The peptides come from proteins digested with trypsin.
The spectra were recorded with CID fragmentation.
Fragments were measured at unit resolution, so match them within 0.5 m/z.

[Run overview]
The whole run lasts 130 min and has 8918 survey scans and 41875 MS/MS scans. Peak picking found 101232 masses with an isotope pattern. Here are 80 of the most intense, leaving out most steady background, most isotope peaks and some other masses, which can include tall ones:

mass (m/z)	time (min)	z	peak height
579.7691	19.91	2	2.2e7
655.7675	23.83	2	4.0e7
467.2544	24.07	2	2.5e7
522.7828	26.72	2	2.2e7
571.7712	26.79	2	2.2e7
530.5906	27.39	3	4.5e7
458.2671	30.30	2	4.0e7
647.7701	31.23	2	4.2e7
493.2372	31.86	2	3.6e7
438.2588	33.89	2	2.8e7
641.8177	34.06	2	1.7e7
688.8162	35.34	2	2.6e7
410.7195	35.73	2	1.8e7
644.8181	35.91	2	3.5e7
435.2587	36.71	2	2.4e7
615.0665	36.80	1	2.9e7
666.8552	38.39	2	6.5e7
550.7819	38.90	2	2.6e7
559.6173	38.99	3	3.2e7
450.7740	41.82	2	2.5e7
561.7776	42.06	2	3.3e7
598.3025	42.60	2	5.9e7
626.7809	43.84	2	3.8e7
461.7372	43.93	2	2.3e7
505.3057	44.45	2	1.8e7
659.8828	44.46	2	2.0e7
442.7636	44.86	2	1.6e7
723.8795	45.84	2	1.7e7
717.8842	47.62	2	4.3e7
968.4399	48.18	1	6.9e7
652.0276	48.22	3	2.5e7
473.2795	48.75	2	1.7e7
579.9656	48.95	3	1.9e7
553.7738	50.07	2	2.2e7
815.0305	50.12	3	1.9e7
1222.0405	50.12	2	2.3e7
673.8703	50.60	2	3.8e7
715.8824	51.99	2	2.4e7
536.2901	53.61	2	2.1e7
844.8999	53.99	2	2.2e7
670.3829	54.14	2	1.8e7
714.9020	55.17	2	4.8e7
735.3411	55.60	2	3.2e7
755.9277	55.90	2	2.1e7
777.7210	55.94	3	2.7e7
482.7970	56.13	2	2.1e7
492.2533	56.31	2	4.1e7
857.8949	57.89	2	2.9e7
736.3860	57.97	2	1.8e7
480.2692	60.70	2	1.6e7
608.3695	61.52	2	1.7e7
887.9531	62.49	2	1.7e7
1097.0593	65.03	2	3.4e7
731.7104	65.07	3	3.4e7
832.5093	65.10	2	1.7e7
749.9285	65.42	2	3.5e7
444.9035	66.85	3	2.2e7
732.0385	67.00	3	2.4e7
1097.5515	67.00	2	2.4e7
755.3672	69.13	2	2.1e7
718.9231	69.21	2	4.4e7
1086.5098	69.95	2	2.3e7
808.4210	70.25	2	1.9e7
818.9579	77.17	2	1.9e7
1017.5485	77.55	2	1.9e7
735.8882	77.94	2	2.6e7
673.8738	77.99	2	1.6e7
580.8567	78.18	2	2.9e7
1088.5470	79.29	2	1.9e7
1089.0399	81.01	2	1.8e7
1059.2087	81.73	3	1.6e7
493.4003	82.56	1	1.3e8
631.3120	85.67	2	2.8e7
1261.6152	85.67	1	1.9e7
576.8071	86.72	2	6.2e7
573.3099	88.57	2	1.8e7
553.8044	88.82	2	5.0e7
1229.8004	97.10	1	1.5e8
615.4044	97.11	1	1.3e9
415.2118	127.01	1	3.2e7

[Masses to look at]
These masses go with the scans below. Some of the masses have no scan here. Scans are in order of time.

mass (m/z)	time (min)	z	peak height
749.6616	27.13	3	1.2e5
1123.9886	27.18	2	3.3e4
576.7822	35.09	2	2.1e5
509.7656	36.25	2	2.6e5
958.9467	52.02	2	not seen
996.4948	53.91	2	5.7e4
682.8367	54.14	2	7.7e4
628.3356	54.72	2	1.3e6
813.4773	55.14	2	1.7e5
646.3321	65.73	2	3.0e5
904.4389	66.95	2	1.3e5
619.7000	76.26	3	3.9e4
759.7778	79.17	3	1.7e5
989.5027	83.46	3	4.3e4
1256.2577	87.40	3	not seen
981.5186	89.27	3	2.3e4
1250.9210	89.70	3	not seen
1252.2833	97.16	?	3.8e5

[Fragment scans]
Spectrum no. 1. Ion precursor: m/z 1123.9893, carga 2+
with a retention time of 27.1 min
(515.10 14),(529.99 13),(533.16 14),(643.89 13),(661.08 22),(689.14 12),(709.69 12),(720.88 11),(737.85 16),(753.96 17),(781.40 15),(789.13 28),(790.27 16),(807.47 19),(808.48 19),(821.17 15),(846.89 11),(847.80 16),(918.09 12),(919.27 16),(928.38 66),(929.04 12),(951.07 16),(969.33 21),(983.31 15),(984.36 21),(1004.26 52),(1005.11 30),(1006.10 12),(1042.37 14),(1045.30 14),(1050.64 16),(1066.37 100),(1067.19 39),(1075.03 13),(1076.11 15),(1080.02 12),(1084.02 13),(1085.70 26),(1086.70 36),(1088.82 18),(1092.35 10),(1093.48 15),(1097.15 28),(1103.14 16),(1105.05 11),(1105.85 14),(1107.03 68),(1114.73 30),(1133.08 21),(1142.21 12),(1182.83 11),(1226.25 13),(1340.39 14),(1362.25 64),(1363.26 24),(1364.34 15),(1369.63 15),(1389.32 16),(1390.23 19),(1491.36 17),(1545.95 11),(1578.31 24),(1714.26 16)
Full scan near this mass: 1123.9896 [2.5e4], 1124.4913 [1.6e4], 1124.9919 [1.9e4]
Top hit: DFEYNSETQESQKQEQEK
Assignment confidence: 0.99
Annotated peaks: y4 533.16, y5 +Q 661.08, y6 +K 789.13, y8 +SQ 1004.26, y9 +E 1133.08, y11 +TQ 1362.25, y12 +E 1491.36, y13 +S 1578.31, y14²⁺ +N 846.89, y15²⁺ +Y 928.38, y17²⁺ +FE 1066.37, b14 1714.26, b6-H2O 737.85, b9-NH3 1097.15, b10-NH3 1226.25, p-H2O²⁺ 1114.73, y6 13C 790.27, y8 13C 1005.11, y11 13C 1363.26

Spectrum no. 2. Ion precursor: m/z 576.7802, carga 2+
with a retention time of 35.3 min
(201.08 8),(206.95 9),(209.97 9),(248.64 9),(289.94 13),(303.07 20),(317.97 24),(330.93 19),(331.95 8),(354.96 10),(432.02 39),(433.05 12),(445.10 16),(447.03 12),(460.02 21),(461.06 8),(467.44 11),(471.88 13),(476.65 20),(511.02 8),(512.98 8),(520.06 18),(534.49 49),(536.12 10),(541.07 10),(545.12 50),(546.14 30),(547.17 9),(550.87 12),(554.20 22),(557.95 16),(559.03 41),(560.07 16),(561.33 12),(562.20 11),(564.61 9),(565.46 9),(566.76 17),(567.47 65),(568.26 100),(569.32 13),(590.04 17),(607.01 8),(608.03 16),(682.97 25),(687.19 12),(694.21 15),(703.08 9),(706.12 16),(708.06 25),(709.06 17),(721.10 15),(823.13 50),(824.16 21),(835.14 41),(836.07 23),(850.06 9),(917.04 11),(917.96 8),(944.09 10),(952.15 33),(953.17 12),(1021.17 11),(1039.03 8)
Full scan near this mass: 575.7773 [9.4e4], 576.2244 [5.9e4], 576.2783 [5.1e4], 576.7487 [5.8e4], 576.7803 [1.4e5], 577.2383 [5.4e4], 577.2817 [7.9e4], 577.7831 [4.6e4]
Top hit: LSEDYLEQR
Assignment confidence: 0.99
Annotated peaks: y2 +QR 303.07, y3 +E 432.02, y4 +L 545.12, y5 +Y 708.06, y6 +D 823.13, y7 +E 952.15, y7²⁺ 476.65, y8²⁺ +S 520.06, b2 +LS 201.08, b4 +ED 445.10, b5 +Y 608.03, b6 +L 721.10, b7 +E 850.06, b5-H2O 590.04, b6-H2O 703.08, p-H2O²⁺ 567.47, y3 13C 433.05, y6 13C 824.16, y7 13C 953.17

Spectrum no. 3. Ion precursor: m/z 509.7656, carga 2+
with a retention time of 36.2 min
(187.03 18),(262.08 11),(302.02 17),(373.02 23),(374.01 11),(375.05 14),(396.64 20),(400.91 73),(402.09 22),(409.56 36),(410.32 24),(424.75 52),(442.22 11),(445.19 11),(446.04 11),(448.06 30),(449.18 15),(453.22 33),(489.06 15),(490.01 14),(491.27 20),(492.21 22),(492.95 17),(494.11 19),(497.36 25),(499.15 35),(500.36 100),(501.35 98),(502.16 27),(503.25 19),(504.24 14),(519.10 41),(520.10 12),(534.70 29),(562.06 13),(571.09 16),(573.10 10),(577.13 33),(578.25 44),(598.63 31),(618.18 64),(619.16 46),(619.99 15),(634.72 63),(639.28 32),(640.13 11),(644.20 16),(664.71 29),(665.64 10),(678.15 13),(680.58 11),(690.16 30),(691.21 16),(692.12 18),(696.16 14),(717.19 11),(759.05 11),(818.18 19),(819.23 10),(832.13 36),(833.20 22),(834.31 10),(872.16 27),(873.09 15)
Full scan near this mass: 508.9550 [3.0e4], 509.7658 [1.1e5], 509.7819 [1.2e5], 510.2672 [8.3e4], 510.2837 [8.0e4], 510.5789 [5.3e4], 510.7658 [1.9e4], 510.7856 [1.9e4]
Top hit: GEDVVC[Carbamidomethyl]VIK
Assignment confidence: 0.99
Annotated peaks: y4 519.10, y5 +V 618.18, y6 +V 717.19, y7 +D 832.13, b2 +GE 187.03, b3 +D 302.02, b4 +V 400.91, b7 +VC[Carbamidomethyl]V 759.05, b8 +I 872.16, p-H2O²⁺ 500.36, b4 13C 402.09, y4 13C 520.10, y7 13C 833.20, b8 13C 873.09

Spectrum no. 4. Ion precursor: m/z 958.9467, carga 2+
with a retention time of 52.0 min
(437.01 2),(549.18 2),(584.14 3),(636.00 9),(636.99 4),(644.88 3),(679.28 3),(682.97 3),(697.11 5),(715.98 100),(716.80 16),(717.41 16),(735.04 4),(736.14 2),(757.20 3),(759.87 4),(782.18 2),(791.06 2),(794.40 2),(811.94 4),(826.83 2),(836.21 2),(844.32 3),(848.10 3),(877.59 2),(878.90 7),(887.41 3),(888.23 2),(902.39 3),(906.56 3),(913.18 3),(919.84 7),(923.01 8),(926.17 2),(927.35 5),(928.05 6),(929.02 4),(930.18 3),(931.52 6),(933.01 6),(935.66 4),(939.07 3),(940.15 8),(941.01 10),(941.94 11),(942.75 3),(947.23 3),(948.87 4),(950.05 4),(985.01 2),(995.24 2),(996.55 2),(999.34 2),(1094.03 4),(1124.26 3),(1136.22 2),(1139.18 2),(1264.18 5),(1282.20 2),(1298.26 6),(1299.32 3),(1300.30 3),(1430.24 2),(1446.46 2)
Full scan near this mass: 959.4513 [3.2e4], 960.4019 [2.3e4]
Top hit: AATNNFSSEFIVSESGEK
Assignment confidence: 0.90
Annotated peaks: y5 549.18, y6 +S 636.00, y7 +V 735.04, y8 +I 848.10, y9 +F 995.24, y10 +E 1124.26, y12 +SS 1298.26, y6 13C 636.99, y7 13C 736.14, y12 13C 1299.32

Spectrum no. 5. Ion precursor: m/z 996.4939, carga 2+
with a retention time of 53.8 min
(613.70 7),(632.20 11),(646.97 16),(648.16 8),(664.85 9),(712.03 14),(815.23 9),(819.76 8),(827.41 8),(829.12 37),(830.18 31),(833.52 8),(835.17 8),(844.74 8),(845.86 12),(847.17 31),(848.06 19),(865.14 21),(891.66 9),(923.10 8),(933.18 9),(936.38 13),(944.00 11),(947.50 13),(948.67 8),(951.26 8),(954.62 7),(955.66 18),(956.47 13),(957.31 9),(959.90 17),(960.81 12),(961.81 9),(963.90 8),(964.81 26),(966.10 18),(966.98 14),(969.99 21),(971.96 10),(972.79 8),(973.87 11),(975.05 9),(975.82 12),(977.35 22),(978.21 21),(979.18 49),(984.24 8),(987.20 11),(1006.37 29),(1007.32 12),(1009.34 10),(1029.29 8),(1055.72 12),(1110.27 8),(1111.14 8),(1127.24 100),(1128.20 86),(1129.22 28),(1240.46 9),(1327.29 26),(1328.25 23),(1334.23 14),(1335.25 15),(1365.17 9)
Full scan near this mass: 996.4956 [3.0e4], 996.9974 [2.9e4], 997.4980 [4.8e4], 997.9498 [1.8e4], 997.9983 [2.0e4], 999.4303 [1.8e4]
Top hit: FTDTTVSIPNQGVQGWNK
Assignment confidence: 0.90
Annotated peaks: y5 632.20, y10 1127.24, y11 +I 1240.46, y12 +S 1327.29, b8 865.14, y10-NH3 1110.27, b6-H2O 646.97, b8-H2O 847.17, p-H2O²⁺ 987.20, b6-H2O 13C 648.16, b8-H2O 13C 848.06, y10 13C 1128.20, y12 13C 1328.25

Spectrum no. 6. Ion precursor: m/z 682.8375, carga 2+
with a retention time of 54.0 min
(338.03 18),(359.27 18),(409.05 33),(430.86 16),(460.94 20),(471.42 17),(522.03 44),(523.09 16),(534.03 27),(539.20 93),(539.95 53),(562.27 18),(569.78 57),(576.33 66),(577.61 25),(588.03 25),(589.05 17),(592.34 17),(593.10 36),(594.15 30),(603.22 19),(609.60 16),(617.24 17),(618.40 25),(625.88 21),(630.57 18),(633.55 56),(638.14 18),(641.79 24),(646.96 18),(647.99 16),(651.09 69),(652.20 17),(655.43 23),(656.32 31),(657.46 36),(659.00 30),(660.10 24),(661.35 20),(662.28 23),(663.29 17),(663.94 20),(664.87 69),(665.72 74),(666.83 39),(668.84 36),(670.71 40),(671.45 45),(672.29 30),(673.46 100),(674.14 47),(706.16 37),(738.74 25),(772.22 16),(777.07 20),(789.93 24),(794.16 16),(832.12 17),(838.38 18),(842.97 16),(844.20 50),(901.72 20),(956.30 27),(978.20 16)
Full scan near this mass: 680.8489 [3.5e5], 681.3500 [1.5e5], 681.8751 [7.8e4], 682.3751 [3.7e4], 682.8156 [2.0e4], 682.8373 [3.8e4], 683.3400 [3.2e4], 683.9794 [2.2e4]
Top hit: YGGM[Oxidation]YALALAYR
Assignment confidence: 0.99
Annotated peaks: y2 +YR 338.03, y3 +A 409.05, y4 +L 522.03, y5 +A 593.10, y6 +L 706.16, b5 588.03, b6 +A 659.00, b7 +L 772.22, b9 +AL 956.30, p-H2O²⁺ 673.46, y4 13C 523.09

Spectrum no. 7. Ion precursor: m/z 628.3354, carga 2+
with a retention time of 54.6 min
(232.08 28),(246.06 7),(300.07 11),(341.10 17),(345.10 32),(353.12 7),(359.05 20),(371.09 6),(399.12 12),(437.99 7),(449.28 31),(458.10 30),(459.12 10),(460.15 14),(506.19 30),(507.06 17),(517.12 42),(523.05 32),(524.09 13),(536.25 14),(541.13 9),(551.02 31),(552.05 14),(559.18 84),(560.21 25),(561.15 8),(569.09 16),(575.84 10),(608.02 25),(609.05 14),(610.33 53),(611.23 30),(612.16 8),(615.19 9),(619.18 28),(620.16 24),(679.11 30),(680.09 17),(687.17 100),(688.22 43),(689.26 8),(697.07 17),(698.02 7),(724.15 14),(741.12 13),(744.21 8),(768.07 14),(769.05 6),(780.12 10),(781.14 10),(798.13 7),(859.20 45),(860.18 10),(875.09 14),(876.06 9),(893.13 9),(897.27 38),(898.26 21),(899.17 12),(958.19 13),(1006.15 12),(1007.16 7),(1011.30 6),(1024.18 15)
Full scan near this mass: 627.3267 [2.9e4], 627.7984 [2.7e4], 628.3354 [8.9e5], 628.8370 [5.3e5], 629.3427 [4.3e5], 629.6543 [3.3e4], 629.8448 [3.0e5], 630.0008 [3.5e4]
Top hit: EDNPIGATLLGR
Assignment confidence: 0.99
Annotated peaks: y2 +GR 232.08, y3 +L 345.10, y4 +L 458.10, y5 +T 559.18, y7 +GA 687.17, y9 +PI 897.27, y9²⁺ 449.28, y10 +N 1011.30, y10²⁺ 506.19, b3 +EDN 359.05, b5 +PI 569.09, b7 +GA 697.07, b8 +T 798.13, b10 +LL 1024.18, b4-H2O 437.99, b5-H2O 551.02, b6-H2O 608.02, b7-H2O 679.11, b8-H2O 780.12, b9-H2O 893.13, a5 or y5-H2O 541.13, p-H2O²⁺ 619.18, y4 13C 459.12, y5 13C 560.21, y7 13C 688.22, b7 13C 698.02, y9 13C 898.26

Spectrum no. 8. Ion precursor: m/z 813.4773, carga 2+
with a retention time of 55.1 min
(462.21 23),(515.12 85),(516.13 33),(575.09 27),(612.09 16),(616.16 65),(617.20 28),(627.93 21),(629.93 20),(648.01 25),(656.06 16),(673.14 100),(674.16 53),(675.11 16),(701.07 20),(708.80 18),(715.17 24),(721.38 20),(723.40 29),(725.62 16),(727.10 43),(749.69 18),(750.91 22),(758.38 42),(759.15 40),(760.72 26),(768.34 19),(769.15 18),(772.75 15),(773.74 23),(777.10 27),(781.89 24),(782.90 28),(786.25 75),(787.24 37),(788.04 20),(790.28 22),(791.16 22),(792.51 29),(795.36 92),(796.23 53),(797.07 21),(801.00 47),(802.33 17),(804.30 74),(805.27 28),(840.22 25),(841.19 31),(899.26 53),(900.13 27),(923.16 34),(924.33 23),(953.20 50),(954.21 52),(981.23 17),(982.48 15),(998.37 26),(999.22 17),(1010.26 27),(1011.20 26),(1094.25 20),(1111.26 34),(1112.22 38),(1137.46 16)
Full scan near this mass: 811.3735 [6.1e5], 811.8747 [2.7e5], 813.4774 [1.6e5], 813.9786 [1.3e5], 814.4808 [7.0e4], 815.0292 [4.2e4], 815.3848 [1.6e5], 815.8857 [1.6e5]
Top hit: SPITTQVIIGTPGTIK
Assignment confidence: 0.90
Annotated peaks: y5 515.12, y6 +T 616.16, y7 +G 673.14, y8 +I 786.25, y9 +I 899.26, y10 +V 998.37, y14²⁺ 721.38, b6 627.93, b7 +V 727.10, b8 +I 840.22, b9 +I 953.20, b10 +G 1010.26, b11 +T 1111.26, p-H2O²⁺ 804.30, y5 13C 516.13, y6 13C 617.20, y7 13C 674.16, y8 13C 787.24, y9 13C 900.13, y10 13C 999.22

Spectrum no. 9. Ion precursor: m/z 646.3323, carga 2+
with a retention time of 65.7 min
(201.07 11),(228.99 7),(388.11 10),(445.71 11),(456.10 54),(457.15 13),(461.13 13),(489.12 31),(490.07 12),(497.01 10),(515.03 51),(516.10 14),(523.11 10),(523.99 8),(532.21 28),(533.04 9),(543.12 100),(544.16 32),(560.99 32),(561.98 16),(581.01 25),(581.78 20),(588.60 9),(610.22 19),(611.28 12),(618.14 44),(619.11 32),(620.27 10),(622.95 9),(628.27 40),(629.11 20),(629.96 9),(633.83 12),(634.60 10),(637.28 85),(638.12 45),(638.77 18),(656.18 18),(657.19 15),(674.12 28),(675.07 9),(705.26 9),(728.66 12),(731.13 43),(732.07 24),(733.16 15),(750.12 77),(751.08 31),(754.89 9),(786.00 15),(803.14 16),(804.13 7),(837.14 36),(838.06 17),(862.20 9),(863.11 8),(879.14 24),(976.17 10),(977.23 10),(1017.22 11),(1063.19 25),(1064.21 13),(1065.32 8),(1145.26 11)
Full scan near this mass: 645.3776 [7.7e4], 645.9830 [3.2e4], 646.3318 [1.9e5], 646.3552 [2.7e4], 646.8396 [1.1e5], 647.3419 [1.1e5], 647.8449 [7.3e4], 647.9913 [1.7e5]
Top hit: DLSNMIETLQK
Assignment confidence: 0.99
Annotated peaks: y3 +LQK 388.11, y4 +T 489.12, y5 +E 618.14, y6 +I 731.13, y7 +M 862.20, y8 +N 976.17, y9²⁺ +S 532.21, y10²⁺ +L 588.60, b2 +DL 228.99, b5 +SNM 560.99, b6 +I 674.12, b7 +E 803.14, b9 +TL 1017.22, b10 +Q 1145.26, b5-H2O 543.12, b6-H2O 656.18, a2 201.07, p-H2O²⁺ 637.28, y4 13C 490.07, b5-H2O 13C 544.16, b5 13C 561.98, b6 13C 675.07, y6 13C 732.07, b7 13C 804.13

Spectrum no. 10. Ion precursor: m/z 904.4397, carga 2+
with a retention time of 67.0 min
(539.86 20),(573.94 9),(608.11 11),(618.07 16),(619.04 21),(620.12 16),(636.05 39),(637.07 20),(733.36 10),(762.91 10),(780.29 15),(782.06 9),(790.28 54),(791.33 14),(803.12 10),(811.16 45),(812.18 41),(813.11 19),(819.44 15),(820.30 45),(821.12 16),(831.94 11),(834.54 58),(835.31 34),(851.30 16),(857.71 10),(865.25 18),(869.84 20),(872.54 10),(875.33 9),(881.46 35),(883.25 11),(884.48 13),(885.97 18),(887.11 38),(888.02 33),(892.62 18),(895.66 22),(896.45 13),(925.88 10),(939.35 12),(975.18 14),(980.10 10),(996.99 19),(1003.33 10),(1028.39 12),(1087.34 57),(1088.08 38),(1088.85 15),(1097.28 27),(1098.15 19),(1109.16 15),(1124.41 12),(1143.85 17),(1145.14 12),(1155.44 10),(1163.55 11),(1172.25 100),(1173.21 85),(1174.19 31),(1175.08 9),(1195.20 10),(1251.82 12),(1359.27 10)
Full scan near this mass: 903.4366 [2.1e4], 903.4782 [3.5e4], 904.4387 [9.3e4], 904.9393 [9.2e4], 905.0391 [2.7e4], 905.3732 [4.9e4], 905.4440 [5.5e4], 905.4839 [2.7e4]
Top hit: TFSNWPTYPQLYYK
Assignment confidence: 0.35
Annotated peaks: y6 811.16, y9 +PTY 1172.25, y12²⁺ +SNW 780.29, b5 636.05, b5-H2O 618.07, b5-NH3 619.04, b8-NH3 980.10, a5 608.11, b5 13C 637.07, y9 13C 1173.21

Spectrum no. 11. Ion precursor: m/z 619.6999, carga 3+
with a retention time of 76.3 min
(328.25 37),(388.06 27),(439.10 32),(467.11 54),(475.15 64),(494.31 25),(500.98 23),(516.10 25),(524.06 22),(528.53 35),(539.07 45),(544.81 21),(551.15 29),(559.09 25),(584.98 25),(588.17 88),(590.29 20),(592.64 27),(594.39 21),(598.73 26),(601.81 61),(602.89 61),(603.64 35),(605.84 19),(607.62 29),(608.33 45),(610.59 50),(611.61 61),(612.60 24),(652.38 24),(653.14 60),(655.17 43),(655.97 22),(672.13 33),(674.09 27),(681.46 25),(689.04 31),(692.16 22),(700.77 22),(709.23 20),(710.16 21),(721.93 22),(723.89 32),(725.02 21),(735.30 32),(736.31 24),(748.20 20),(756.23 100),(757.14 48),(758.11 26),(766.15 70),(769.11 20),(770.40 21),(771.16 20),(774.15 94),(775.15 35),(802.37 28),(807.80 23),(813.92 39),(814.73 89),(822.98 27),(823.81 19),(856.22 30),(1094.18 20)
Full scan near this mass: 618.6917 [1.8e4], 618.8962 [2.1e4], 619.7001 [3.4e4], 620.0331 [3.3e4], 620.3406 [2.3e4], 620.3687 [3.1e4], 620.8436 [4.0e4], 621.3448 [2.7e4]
Top hit: VLLLSYIGGATNPGILQK
Assignment confidence: 0.99
Annotated peaks: y3 +LQK 388.06, y6 +PGI 655.17, y11²⁺ 528.53, y12²⁺ +I 584.98, y14²⁺ +SY 710.16, y16²⁺ +LL 822.98, b7 802.37, b10²⁺ +GGA 494.31, b11²⁺ +T 544.81, b12²⁺ +N 601.81, b15²⁺ +PGI 735.30, b17²⁺ +LQ 856.22

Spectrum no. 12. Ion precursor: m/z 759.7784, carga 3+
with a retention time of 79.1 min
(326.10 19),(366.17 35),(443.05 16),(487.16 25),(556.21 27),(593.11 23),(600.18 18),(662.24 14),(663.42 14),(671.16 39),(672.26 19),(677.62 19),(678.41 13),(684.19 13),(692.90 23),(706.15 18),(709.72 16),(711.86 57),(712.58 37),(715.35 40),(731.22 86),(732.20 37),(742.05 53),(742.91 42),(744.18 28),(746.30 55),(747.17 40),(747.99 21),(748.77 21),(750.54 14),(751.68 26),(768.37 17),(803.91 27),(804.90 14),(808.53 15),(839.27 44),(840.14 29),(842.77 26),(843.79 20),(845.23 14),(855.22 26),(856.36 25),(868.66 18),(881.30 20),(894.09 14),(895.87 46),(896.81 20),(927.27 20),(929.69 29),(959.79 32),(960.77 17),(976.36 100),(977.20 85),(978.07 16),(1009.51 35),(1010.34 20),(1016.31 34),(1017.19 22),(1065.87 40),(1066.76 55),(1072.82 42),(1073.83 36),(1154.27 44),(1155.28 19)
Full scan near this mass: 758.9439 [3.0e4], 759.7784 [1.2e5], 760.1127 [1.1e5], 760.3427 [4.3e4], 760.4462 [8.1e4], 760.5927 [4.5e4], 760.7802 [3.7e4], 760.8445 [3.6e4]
Top hit: ILVPAVTDQTQGQALAALQVLK
Assignment confidence: 0.90
Annotated peaks: y4 487.16, y5 +L 600.18, y6 +A 671.16, y7 +A 742.05, y8 +L 855.22, y11²⁺ +GQA 556.21, y16²⁺ 842.77, y19²⁺ +PAV 976.36, b3 +ILV 326.10, b6 +PAV 593.11, b14²⁺ 711.86, b15²⁺ +L 768.37, b16²⁺ +A 803.91, b17²⁺ +A 839.27, b18²⁺ +L 895.87, b19²⁺ +Q 959.79, b20²⁺ +V 1009.51, b21²⁺ +L 1065.87, y6 13C 672.26

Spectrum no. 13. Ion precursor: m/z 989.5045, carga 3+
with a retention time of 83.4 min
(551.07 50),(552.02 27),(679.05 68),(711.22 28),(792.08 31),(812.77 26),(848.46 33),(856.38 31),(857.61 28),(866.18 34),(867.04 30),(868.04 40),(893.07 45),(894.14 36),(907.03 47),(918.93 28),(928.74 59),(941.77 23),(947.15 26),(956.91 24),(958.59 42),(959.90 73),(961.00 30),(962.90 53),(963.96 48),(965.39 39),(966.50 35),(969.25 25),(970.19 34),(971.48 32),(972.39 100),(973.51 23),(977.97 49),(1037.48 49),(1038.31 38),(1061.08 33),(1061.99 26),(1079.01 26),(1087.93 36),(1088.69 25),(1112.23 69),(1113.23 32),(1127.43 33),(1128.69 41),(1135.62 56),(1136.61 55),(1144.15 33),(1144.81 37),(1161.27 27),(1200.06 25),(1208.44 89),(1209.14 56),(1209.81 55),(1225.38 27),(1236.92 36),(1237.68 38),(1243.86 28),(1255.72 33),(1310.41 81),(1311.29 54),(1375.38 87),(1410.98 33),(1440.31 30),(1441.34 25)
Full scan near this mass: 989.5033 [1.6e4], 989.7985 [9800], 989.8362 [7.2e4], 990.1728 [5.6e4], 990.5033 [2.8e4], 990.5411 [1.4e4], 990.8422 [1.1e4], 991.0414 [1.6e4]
Top hit: VHLDYLDAGANIIASASYQATIQGFEAK
Assignment confidence: 0.90
Annotated peaks: y5 551.07, y6 +Q 679.05, y7 +I 792.08, y8 +T 893.07, b16²⁺ 812.77, b20²⁺ 1037.48, b21²⁺ +T 1087.93, b22²⁺ +I 1144.81, b23²⁺ +Q 1208.44, b24²⁺ +G 1236.92, b25²⁺ +F 1310.41, b26²⁺ +E 1375.38, b27²⁺ +A 1410.98, b21-H2O²⁺ 1079.01, b17²⁺ or b7 856.38, y9-NH3 or y18-H2O²⁺ 947.15, b23-NH3²⁺ or b23-H2O²⁺ 1200.06

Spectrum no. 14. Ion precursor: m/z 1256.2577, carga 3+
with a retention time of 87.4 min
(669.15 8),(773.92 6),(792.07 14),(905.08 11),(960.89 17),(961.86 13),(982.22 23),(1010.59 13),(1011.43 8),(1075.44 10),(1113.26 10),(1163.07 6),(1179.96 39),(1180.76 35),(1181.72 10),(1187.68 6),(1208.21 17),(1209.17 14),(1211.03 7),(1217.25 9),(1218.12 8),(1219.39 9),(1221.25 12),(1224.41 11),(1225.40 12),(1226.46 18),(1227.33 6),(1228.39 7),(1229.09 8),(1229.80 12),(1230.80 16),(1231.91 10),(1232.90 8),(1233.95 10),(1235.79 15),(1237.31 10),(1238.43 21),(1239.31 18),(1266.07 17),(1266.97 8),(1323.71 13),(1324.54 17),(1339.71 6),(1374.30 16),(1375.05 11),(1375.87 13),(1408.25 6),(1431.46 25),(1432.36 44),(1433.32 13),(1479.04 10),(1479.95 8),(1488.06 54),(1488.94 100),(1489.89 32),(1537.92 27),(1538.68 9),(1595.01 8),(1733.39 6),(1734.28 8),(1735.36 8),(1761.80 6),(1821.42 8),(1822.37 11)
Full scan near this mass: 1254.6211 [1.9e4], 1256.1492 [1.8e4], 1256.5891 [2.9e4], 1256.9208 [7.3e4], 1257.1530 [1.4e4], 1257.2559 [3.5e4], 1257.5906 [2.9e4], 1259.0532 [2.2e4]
Top hit: DM[Oxidation]DSDLVLDTDGDPLEVGSEYYIHAAM[Oxidation]LPQVIGR
Assignment confidence: 0.90
Annotated peaks: y17²⁺ 960.89, y18²⁺ +V 1010.59, y19²⁺ +E 1075.44, y21²⁺ +PL 1179.96, y23²⁺ +GD 1266.07, y24²⁺ +D 1323.71, y25²⁺ +T 1374.30, y27²⁺ +LD 1488.06, y28²⁺ +V 1537.92, b24-H2O²⁺ 1339.71, b25-H2O²⁺ 1375.05

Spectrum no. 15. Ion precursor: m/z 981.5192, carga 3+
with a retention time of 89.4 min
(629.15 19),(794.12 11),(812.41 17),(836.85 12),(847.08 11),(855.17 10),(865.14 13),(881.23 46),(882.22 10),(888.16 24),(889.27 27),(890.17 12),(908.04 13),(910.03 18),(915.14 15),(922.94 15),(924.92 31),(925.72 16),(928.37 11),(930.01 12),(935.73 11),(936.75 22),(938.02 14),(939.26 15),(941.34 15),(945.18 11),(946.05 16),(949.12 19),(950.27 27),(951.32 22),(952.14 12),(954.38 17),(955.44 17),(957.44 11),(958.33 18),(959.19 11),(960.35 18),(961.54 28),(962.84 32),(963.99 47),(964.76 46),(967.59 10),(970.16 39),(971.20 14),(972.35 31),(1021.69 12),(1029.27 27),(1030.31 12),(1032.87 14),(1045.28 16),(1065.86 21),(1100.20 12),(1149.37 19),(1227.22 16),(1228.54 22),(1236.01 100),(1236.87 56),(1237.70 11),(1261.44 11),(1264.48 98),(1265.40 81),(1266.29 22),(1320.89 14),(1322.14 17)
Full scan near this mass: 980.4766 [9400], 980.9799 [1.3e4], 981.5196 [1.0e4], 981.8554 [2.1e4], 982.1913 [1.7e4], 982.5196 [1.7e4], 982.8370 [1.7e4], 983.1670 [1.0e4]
Top hit: GLMLGPDQPVILHMLDIEPAAEALN[Deamidated]GVK
Assignment confidence: 0.30
Annotated peaks: y16²⁺ 855.17, y23²⁺ 1236.01, y24²⁺ +G 1264.48, y25³⁺ +L 881.23, y26³⁺ +M 924.92, y27³⁺ +L 962.84, b8 812.41, b25²⁺ 1320.89

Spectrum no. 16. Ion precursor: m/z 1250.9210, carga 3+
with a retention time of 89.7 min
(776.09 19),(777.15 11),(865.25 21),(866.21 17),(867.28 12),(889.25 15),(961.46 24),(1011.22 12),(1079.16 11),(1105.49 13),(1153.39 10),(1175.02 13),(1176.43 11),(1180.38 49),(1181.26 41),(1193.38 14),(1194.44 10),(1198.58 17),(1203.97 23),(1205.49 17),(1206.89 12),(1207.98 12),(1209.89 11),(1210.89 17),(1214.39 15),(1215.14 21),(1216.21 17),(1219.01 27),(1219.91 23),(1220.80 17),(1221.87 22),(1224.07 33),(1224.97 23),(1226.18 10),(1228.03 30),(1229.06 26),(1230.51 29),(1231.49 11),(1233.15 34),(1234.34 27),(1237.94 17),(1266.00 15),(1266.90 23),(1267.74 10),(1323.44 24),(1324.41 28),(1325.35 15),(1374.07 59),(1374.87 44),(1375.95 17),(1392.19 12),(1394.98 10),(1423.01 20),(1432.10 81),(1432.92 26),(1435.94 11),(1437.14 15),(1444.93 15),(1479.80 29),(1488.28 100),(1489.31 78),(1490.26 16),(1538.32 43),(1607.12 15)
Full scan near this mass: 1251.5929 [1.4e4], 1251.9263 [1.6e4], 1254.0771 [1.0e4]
Compared with scan 14, this peptide measures about 16.01 Da lighter. The peaks in common include that scan's y21²⁺, y23²⁺, y25²⁺ and y27²⁺.
Top hit: DMDSDLVLDTDGDPLEVGSEYYIHAAM[Oxidation]LPQVIGR
Assignment confidence: 0.90
Annotated peaks: y21²⁺ 1180.38, y22²⁺ +D 1237.94, y23²⁺ +G 1266.00, y25²⁺ +TD 1374.07, y26²⁺ +D 1432.10, y27²⁺ +L 1488.28, b10 1105.49, b8 or y15²⁺ 889.25

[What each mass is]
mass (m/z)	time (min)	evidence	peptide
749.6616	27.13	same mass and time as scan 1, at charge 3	DFEYNSETQESQKQEQEK
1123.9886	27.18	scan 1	DFEYNSETQESQKQEQEK
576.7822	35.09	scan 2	LSEDYLEQR
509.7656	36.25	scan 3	GEDVVC[Carbamidomethyl]VIK
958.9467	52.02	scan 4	AATNNFSSEFIVSESGEK
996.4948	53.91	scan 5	FTDTTVSIPNQGVQGWNK
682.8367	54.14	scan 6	YGGM[Oxidation]YALALAYR
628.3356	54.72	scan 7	EDNPIGATLLGR
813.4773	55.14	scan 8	SPITTQVIIGTPGTIK
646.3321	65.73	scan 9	DLSNMIETLQK
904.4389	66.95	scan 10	TFSNWPTYPQLYYK (only a guess)
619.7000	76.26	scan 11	VLLLSYIGGATNPGILQK
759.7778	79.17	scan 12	ILVPAVTDQTQGQALAALQVLK
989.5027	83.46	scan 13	VHLDYLDAGANIIASASYQATIQGFEAK
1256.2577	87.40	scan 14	DM[Oxidation]DSDLVLDTDGDPLEVGSEYYIHAAM[Oxidation]LPQVIGR
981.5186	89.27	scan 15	GLMLGPDQPVILHMLDIEPAAEALN[Deamidated]GVK (only a guess)
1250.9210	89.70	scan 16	DMDSDLVLDTDGDPLEVGSEYYIHAAM[Oxidation]LPQVIGR
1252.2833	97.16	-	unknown